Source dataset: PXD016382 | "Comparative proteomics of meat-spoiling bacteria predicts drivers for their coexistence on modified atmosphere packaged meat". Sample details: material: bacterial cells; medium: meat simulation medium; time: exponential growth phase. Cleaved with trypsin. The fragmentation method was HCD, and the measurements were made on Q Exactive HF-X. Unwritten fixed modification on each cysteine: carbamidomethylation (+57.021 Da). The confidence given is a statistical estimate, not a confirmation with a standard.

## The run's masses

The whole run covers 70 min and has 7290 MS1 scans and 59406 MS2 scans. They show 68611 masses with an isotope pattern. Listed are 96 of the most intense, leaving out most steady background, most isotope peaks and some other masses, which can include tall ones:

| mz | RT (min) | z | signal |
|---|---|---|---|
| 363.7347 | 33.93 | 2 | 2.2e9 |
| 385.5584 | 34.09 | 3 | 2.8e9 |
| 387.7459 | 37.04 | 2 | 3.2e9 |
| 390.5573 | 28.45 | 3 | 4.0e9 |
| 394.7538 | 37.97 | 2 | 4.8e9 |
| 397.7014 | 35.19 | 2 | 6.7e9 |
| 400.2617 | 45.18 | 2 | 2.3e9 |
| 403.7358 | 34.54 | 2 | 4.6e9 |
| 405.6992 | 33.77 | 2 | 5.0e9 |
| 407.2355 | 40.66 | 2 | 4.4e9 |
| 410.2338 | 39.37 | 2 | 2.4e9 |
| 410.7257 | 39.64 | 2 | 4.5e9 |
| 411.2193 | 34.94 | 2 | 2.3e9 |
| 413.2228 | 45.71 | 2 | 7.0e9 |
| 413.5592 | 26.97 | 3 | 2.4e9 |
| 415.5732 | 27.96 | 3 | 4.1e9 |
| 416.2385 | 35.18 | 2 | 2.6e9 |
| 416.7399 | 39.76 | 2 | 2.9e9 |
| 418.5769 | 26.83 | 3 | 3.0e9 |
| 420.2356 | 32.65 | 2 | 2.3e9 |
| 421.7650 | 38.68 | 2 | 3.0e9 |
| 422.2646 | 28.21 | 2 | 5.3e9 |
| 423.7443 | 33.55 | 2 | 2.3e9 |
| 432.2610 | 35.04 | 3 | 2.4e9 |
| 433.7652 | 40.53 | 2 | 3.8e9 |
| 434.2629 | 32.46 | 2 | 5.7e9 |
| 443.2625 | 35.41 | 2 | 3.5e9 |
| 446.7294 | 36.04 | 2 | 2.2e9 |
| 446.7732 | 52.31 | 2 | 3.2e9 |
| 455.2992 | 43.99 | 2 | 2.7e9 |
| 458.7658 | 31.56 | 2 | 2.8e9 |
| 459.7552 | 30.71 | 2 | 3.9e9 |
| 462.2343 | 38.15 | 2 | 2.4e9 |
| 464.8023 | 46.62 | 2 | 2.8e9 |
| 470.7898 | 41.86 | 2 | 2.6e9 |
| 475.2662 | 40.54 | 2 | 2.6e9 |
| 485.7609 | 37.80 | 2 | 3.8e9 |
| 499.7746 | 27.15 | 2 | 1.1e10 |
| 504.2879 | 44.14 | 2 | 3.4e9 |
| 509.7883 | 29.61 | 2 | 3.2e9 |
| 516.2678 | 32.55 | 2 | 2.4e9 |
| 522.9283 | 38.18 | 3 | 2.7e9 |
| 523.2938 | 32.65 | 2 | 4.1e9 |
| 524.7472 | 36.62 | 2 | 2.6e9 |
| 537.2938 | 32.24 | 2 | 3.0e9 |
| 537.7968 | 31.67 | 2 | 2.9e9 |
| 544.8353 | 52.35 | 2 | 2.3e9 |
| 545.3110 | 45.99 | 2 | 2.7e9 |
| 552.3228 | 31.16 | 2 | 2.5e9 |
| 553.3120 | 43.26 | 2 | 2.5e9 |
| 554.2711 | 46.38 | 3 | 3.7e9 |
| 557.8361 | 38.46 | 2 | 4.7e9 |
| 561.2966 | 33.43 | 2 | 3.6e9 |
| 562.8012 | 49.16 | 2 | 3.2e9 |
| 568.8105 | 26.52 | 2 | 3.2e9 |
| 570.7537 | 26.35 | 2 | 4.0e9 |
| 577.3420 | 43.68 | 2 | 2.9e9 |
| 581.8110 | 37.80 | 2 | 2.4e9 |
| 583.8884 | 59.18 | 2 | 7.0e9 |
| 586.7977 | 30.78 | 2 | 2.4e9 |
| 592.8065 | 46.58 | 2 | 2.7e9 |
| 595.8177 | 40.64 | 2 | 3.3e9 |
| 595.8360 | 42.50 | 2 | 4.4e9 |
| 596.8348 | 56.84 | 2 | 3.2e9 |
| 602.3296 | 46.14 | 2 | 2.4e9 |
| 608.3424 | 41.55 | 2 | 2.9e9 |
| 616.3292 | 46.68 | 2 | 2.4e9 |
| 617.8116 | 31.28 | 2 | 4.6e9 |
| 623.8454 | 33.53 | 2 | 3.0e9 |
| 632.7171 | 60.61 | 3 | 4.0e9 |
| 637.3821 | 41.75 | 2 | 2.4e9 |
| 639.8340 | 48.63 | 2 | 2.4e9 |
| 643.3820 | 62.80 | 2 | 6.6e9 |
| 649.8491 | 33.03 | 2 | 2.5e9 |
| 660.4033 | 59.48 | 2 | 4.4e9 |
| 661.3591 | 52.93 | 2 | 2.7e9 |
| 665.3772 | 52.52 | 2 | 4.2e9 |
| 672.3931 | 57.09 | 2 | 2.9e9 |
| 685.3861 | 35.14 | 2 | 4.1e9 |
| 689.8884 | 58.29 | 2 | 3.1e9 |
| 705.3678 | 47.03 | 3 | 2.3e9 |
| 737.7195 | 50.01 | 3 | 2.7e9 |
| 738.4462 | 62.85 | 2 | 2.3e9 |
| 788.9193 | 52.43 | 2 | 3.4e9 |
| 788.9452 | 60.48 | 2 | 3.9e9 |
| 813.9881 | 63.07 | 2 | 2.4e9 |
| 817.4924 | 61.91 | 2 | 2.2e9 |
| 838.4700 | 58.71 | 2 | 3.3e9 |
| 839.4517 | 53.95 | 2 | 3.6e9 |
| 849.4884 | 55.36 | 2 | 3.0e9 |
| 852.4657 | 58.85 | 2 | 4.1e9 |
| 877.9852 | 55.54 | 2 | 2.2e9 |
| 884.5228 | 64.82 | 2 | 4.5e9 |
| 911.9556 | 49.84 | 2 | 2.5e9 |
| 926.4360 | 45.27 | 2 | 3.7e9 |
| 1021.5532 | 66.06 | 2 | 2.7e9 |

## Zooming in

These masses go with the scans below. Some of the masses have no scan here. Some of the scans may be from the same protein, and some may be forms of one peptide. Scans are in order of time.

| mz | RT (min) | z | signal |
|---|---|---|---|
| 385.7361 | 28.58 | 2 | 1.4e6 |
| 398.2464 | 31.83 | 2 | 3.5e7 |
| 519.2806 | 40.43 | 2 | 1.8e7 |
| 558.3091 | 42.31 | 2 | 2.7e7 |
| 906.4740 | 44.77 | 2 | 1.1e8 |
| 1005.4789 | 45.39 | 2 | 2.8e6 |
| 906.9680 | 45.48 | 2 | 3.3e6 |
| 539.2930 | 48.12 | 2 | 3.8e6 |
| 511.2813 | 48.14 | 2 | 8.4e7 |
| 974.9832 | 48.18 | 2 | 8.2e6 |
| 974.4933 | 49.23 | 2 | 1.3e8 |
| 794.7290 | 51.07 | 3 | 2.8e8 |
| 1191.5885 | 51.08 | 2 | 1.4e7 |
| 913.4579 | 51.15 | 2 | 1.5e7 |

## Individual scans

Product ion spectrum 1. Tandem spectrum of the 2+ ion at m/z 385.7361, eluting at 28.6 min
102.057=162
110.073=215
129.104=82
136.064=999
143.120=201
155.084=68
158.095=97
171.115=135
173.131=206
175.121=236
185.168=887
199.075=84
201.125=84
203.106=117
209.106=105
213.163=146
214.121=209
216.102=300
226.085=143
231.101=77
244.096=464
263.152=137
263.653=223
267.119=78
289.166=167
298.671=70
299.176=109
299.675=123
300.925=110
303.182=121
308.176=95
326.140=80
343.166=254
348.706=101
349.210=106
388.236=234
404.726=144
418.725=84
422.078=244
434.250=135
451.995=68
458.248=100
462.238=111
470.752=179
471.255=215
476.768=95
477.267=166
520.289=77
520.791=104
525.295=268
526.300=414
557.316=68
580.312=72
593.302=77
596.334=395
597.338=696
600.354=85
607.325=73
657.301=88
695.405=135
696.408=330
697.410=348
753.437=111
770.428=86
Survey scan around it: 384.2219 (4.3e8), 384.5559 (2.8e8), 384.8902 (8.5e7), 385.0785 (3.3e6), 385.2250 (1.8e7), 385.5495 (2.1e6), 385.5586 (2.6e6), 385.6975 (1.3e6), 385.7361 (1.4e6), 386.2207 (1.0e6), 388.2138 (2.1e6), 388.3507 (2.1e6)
Top candidate: VAAGLSPR [55%]
Peak annotations: 143.120 a2, 158.095 y1-NH3, 171.115 b2, 175.121 y1, 299.176 b4, 600.354 y6
Probable second peptide in the scan: IVNEVAHVNR/3 at m/z 384.22, with 213.163 b2, 289.166 y2, 388.236 y3, 525.295 y4, 596.334 y5, 695.405 y6

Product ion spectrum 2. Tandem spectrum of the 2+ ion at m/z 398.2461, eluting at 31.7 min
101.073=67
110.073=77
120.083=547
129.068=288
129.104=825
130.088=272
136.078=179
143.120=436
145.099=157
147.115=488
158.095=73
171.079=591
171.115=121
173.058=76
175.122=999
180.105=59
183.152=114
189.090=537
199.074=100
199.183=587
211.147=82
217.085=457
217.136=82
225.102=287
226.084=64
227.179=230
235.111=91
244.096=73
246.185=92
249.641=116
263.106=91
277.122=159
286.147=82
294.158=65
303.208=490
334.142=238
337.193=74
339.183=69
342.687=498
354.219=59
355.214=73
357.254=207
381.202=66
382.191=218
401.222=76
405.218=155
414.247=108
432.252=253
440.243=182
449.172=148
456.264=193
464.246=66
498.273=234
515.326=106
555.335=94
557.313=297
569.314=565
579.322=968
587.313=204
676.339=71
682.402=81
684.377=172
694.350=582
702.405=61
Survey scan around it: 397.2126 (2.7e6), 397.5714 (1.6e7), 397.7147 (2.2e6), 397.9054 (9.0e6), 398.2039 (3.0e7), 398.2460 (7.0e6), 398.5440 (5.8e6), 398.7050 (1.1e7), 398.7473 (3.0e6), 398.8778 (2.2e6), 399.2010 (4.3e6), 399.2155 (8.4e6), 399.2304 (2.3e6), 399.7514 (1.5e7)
Top candidate: unidentified

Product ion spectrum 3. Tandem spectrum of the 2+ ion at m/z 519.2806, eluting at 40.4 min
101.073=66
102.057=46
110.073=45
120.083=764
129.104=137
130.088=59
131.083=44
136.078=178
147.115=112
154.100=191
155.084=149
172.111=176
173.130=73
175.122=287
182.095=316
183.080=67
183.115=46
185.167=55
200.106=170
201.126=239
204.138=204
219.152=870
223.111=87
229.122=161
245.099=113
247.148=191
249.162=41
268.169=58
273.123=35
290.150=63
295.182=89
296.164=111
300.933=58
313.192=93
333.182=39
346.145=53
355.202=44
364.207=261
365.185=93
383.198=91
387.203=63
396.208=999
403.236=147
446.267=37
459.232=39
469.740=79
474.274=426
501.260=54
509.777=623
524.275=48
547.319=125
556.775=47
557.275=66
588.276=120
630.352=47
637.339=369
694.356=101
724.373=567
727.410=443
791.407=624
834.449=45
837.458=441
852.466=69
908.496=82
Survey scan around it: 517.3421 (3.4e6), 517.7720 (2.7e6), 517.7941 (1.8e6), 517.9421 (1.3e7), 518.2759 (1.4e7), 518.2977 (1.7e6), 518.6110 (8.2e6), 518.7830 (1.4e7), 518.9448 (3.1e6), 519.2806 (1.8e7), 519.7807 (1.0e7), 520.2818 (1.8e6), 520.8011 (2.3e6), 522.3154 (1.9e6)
Top candidate: VFPM[Oxidation]TLEGK [99%]
Peak annotations: 102.057 imm(E), 120.083 imm(F), 129.104 y1-H2O, 130.088 y1-NH3, 147.115 y1, 204.138 y2, 219.152 a2, 247.148 b2, 333.182 y3, 364.207 y7-CH4SO^2+, 387.203 y7-H2O^2+, 396.208 y7^2+, 446.267 y4, 459.232 int(PM[Oxidation]TL), 469.740 y8^2+, 547.319 y5, 588.276 int(PM[Oxidation]TLE), 630.352 y6-CH4SO, 694.356 y6, 727.410 y7-CH4SO, 791.407 y7
Probable second peptide in the scan: QALSYALDR/2 at m/z 518.77, with 175.122 y1, 200.106 b2, 290.150 y2, 313.192 b3, 403.236 y3, 474.274 y4, 637.339 y5, 724.373 y6, 837.458 y7, 908.496 y8

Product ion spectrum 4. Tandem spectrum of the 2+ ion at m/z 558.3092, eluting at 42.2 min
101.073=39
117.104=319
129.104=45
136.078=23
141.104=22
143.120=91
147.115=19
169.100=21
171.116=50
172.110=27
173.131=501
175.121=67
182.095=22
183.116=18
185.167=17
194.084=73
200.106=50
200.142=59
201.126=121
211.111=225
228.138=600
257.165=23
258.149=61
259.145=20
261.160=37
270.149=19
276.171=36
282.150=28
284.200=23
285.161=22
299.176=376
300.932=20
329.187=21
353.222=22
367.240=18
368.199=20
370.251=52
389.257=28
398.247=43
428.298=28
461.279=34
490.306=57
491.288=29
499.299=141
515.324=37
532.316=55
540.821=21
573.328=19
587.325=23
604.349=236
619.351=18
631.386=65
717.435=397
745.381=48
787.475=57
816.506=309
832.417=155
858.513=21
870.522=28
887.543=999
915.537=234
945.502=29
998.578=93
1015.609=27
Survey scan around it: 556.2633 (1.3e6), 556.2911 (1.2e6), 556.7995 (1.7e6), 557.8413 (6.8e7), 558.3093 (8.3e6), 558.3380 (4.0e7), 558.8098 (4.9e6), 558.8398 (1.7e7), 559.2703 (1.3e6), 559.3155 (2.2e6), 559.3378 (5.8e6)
Top candidate: GLISN[Deamidated]DSPIAK [75%]
Peak annotations: 129.104 y1-H2O, 143.120 a2, 147.115 y1, 171.116 b2, 200.142 y2-H2O, 201.126 y2-NH3, 284.200 b3, 353.222 b4-H2O, 515.324 y5, 745.381 y7, 832.417 y8, 945.502 y9

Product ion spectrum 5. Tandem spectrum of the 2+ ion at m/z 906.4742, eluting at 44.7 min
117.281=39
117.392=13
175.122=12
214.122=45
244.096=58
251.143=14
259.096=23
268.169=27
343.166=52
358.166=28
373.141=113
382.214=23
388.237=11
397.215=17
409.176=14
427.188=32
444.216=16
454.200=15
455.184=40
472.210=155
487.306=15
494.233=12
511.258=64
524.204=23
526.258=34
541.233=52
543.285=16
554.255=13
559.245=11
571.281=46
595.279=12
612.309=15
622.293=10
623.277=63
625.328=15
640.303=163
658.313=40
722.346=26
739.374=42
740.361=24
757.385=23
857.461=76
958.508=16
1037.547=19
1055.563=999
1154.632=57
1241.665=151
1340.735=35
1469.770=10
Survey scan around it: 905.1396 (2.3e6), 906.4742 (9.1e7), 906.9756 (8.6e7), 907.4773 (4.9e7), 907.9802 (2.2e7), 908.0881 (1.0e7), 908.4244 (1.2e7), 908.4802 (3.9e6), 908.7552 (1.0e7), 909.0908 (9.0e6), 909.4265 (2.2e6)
Top candidate: VNEEVSVPTPSGEVNVR [99%]
Peak annotations: 175.122 y1, 214.122 b2, 244.096 int(NE), 259.096 int(EE), 343.166 b3, 358.166 int(EEV), 373.141 int(NEE), 388.237 y3, 444.216 a4, 454.200 b4-H2O, 455.184 b4-NH3, 472.210 b4, 487.306 y4, 543.285 a5, 554.255 b5-NH3, 571.281 b5, 640.303 b6-H2O, 658.313 b6, 739.374 b7-H2O, 740.361 b7-NH3, 757.385 b7, 857.461 y8, 958.508 y9, 1037.547 y10-H2O, 1055.563 y10, 1154.632 y11, 1241.665 y12, 1340.735 y13, 1469.770 y14

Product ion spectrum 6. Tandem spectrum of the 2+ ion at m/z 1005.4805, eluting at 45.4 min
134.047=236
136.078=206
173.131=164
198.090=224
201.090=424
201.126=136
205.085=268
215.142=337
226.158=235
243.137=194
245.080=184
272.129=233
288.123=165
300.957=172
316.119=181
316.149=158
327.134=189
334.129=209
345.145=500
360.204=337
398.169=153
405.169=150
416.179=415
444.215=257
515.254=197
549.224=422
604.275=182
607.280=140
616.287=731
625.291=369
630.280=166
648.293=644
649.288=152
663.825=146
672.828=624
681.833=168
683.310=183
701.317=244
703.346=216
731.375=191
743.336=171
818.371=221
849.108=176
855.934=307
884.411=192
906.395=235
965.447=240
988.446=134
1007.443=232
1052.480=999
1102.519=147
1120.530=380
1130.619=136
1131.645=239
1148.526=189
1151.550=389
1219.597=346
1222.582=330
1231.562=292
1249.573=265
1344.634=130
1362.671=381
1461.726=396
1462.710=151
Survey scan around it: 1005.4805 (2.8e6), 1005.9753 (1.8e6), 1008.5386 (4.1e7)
Top candidate: ELPKGDDETYTIVGSAEAD [99%]
Peak annotations: 134.047 y1, 136.078 imm(Y), 205.085 y2, 215.142 a2, 243.137 b2, 272.129 int(AEA), 288.123 int(SAE), 316.119 y3-H2O, 334.129 y3, 345.145 int(GSAE), 405.169 y4, 549.224 y6, 616.287 b11-H2O^2+, 625.291 b11^2+, 630.280 y7-H2O, 648.293 y7, 672.828 b12-H2O^2+, 681.833 b12^2+, 731.375 b13^2+, 884.411 b8, 1120.530 a10, 1148.526 b10, 1231.562 b11-H2O, 1249.573 b11, 1362.671 b12, 1461.726 b13

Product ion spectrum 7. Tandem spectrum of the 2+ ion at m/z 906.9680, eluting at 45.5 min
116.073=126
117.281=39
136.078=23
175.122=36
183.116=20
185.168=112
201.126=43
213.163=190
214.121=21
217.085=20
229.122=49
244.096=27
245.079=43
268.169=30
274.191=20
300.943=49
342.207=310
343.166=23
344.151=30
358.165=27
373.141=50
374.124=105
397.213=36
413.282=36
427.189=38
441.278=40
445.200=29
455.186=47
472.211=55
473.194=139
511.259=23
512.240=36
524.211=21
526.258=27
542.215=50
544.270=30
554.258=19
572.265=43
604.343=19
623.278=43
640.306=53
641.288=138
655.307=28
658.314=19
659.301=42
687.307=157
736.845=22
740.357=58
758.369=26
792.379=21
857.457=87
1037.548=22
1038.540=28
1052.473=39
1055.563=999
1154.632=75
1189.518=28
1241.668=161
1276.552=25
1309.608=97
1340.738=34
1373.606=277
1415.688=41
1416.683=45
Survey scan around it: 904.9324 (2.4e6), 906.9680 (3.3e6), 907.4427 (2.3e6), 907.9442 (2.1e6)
Relative to scan 5, the neutral mass is about 0.99 Da heavier. The peaks in common include that scan's y1, y8, y10, y11, y12 and y13. Moved by the same mass: scan 5's b3 to 344.151, b4 to 473.194, b5 to 572.265, b6 to 659.301, b7 to 758.369.
Top candidate: VN[Deamidated]EEVSVPTPSGEVNVR [75%]
Peak annotations: 175.122 y1, 201.126 int(EV-CO), 214.121 int(VN), 217.085 int(N[Deamidated]E-CO), 229.122 int(EV), 245.079 int(N[Deamidated]E), 274.191 y2, 343.166 int(EVN), 344.151 b3, 358.165 int(EEV), 374.124 int(N[Deamidated]EE), 445.200 a4, 455.186 b4-H2O, 473.194 b4, 544.270 a5, 554.258 b5-H2O, 572.265 b5, 641.288 b6-H2O, 659.301 b6, 740.357 b7-H2O, 758.369 b7, 857.457 y8, 1037.548 y10-H2O, 1038.540 y10-NH3, 1055.563 y10, 1154.632 y11, 1241.668 y12, 1309.608 b13-NH3, 1340.738 y13

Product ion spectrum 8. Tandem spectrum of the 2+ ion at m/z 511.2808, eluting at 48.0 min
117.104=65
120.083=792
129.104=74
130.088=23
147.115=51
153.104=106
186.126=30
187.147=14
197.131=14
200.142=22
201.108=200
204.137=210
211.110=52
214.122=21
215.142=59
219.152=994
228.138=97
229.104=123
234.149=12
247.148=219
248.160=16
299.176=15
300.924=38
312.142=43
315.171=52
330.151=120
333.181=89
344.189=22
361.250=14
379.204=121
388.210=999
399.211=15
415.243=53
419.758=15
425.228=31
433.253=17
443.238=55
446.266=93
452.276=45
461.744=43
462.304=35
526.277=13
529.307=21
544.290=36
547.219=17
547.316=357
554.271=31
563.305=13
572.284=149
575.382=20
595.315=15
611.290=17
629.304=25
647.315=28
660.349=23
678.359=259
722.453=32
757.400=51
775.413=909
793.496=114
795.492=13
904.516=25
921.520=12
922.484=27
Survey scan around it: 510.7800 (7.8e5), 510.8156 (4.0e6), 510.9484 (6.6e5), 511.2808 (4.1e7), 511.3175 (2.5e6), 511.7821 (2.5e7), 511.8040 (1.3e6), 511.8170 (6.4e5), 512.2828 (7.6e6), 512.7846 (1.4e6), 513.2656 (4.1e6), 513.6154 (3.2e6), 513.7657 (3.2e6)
Against scan 3, the neutral mass is about 16.00 Da lighter. Recurring here: that scan's b2, y1, y2, y3, y4 and y5. Shifted by that mass, divided by the ion's charge: that scan's y6 to 678.359, y7 to 775.413, y7^2+ to 388.210, y8^2+ to 461.744.
Top candidate: VFPMTLEGK [99%]
Peak annotations: 120.083 imm(F), 129.104 y1-H2O, 130.088 y1-NH3, 147.115 y1, 186.126 y2-H2O, 187.147 int(TL-CO), 197.131 int(TL-H2O), 201.108 int(PM-CO), 204.137 y2, 215.142 int(TL), 219.152 a2, 229.104 int(PM), 247.148 b2, 312.142 int(PMT-H2O), 315.171 y3-H2O, 330.151 int(PMT), 333.181 y3, 344.189 int(TLE), 379.204 y7-H2O^2+, 388.210 y7^2+, 443.238 int(PMTL), 446.266 y4, 461.744 y8^2+, 529.307 y5-H2O, 547.316 y5, 572.284 int(PMTLE), 629.304 int(PMTLEG), 660.349 y6-H2O, 678.359 y6, 757.400 y7-H2O, 775.413 y7, 922.484 y8
Probable second peptide in the scan: VQAFITLTK/2 at m/z 510.82, with 228.138 b2, 299.176 b3, 361.250 y3, 575.382 y5, 722.453 y6, 793.496 y7

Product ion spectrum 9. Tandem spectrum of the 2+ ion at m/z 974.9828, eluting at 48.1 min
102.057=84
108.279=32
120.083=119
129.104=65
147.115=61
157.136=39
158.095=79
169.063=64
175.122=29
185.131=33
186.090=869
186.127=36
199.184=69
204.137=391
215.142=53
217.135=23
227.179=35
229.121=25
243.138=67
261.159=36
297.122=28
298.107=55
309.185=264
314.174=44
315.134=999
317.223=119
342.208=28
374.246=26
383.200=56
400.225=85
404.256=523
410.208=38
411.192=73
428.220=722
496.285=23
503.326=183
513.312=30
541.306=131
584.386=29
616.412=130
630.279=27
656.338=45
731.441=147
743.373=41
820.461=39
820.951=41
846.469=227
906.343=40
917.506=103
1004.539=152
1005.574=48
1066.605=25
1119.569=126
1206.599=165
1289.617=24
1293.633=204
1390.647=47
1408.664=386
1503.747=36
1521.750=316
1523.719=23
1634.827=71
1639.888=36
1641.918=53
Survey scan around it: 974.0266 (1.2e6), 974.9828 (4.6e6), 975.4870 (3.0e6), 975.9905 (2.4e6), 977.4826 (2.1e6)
Top candidate: NAEIIDSSDSAN[Deamidated]DIVSIGK [99%]
Peak annotations: 102.057 imm(E), 129.104 y1-H2O, 147.115 y1, 158.095 a2, 169.063 b2-NH3, 186.090 b2, 186.127 y2-H2O, 199.184 int(II-CO), 204.137 y2, 215.142 int(EI-CO), 227.179 int(II), 229.121 int(ID), 243.138 int(EI), 297.122 b3-H2O, 298.107 b3-NH3, 314.174 int(AEI), 315.134 b3, 317.223 y3, 342.208 int(IID), 400.225 a4, 404.256 y4, 410.208 b4-H2O, 411.192 b4-NH3, 428.220 b4, 503.326 y5, 513.312 a5, 541.306 b5, 616.412 y6, 656.338 b6, 731.441 y7, 743.373 b7, 846.469 y8, 917.506 y9, 1004.539 y10, 1119.569 y11, 1206.599 y12, 1293.633 y13, 1390.647 y14-H2O, 1408.664 y14, 1503.747 y15-H2O, 1521.750 y15, 1634.827 y16

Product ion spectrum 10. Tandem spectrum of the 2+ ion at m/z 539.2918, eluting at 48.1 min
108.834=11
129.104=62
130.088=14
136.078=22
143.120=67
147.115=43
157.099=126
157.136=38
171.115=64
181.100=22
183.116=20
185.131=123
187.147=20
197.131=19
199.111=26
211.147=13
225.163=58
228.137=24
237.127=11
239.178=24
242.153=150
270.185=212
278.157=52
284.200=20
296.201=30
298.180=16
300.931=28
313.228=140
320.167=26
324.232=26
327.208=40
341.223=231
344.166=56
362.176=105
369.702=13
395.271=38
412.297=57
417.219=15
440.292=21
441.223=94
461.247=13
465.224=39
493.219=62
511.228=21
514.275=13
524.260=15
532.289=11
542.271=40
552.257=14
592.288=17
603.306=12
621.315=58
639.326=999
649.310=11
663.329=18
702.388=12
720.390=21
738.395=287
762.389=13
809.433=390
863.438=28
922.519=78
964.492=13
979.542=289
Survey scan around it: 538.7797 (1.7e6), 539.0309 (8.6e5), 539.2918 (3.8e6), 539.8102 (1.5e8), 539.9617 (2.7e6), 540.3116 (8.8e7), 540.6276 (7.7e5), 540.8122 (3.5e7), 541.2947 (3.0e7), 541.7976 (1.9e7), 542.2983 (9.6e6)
Top candidate: ITTLEN[Deamidated]MVR [50%]
Peak annotations: 187.147 a2, 197.131 b2-H2O, 298.180 b3-H2O, 649.310 y5, 762.389 y6, 863.438 y7, 964.492 y8

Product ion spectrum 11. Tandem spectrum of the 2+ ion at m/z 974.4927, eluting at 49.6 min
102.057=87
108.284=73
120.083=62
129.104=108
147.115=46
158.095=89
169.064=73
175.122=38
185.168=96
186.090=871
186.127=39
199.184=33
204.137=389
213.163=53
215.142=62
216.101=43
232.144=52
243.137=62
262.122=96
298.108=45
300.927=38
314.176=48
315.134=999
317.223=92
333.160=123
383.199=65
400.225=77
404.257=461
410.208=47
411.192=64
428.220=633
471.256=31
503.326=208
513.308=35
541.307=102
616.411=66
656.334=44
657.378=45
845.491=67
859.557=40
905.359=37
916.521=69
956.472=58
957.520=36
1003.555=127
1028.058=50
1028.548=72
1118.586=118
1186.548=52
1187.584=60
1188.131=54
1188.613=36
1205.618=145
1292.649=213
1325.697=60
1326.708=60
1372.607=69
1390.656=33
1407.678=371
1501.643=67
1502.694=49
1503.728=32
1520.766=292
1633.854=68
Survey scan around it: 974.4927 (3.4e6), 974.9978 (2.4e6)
Relative to scan 9, the neutral mass is about 0.98 Da lighter. Recurring here: scan 9's b5, b6, y1, y2, y3, y4, y5 and y6. Shifted by that mass: scan 9's y8 to 845.491, y9 to 916.521, y10 to 1003.555, y11 to 1118.586, y12 to 1205.618.
Top candidate: NAEIIDSSDSANDIVSIGK [99%]
Peak annotations: 102.057 imm(E), 129.104 y1-H2O, 147.115 y1, 158.095 a2, 169.064 b2-NH3, 185.168 int(IV-CO), 186.090 b2, 186.127 y2-H2O, 204.137 y2, 213.163 int(IV), 215.142 int(EI-CO), 243.137 int(EI), 298.108 b3-NH3, 314.176 int(AEI), 315.134 b3, 317.223 y3, 400.225 a4, 404.257 y4, 410.208 b4-H2O, 411.192 b4-NH3, 428.220 b4, 503.326 y5, 513.308 a5, 541.307 b5, 616.411 y6, 656.334 b6, 845.491 y8, 916.521 y9, 1003.555 y10, 1118.586 y11, 1205.618 y12, 1292.649 y13, 1390.656 y14-NH3, 1407.678 y14, 1503.728 y15-NH3, 1520.766 y15, 1633.854 y16

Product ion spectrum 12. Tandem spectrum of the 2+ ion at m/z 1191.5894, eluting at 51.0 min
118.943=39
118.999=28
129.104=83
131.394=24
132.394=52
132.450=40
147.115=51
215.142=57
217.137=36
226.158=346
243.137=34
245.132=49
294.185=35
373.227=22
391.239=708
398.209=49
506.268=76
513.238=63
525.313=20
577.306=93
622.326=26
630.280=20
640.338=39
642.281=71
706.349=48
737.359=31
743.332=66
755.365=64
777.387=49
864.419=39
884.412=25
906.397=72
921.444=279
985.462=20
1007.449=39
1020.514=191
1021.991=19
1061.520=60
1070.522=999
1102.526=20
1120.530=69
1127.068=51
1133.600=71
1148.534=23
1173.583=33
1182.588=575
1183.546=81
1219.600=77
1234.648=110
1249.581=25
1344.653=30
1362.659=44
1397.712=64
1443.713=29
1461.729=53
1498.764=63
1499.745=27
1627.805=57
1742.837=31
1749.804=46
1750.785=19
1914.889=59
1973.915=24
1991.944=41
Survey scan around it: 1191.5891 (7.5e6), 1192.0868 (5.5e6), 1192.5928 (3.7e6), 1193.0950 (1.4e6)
Relative to scan 6, the neutral mass is about 372.22 Da heavier. Recurring here: that scan's b2, b8, b10, b11, b12 and b13. Shifted by that mass: that scan's y1 to 506.268 (y4 here), y2 to 577.306 (y5 here), y3 to 706.349 (y6 here), y4 to 777.387 (y7 here), y6 to 921.444 (y9 here).
Top candidate: ELPKGDDETYTIVGSAEADPFK [99%]
Peak annotations: 129.104 y1-H2O, 147.115 y1, 215.142 a2, 217.137 int(PF-CO), 226.158 int(PK), 243.137 b2, 245.132 int(PF), 294.185 y2, 373.227 y3-H2O, 391.239 y3, 398.209 int(PKGD), 506.268 y4, 513.238 int(PKGDD), 525.313 b5, 577.306 y5, 622.326 b6-H2O, 640.338 b6, 642.281 int(PKGDDE), 706.349 y6, 737.359 b7-H2O, 755.365 b7, 777.387 y7, 864.419 y8, 884.412 b8, 921.444 y9, 985.462 b9, 1020.514 y10, 1021.991 y19^2+, 1061.520 y20-H2O^2+, 1070.522 y20^2+, 1120.530 a10, 1127.068 y21^2+, 1133.600 y11, 1148.534 b10, 1182.588 p-H2O^2+, 1234.648 y12, 1249.581 b11, 1344.653 b12-H2O, 1362.659 b12, 1397.712 y13, 1443.713 b13-H2O, 1461.729 b13, 1498.764 y14, 1627.805 y15, 1742.837 y16, 1914.889 y18, 1973.915 b19-H2O, 1991.944 b19

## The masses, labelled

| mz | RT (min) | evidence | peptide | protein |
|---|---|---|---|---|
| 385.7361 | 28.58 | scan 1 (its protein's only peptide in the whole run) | VAAGLSPR (uncertain) | N-acetyltransferase (A0A1D2LZK5), if the peptide is right (rests on one peptide) |
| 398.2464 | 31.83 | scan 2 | not assigned | - |
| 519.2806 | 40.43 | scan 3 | VFPM[Oxidation]TLEGK | greA |
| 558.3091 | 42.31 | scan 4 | GLISN[Deamidated]DSPIAK (uncertain) | greA, if the peptide is right |
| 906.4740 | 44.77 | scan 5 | VNEEVSVPTPSGEVNVR | greA |
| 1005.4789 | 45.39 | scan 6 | ELPKGDDETYTIVGSAEAD | greA |
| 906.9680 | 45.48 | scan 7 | VN[Deamidated]EEVSVPTPSGEVNVR (uncertain) | greA, if the peptide is right |
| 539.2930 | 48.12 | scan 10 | ITTLEN[Deamidated]MVR (only a guess) | greA, if the peptide is right |
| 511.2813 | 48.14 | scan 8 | VFPMTLEGK | greA |
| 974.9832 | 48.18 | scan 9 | NAEIIDSSDSAN[Deamidated]DIVSIGK | greA |
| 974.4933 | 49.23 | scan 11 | NAEIIDSSDSANDIVSIGK | greA |
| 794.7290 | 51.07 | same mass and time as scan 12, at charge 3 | ELPKGDDETYTIVGSAEADPFK | greA |
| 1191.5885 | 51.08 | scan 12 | ELPKGDDETYTIVGSAEADPFK | greA |
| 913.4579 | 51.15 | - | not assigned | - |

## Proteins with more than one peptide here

- Scans 3, 5, 6, 8, 9, 11 and 12: 5 peptides of Transcription elongation factor GreA (greA, A0A1D2L036). These scans cover residues 19-27, 87-105, 111-132 and 150-166 of its 172 residues. Scans 4, 7 and 10 may belong here too.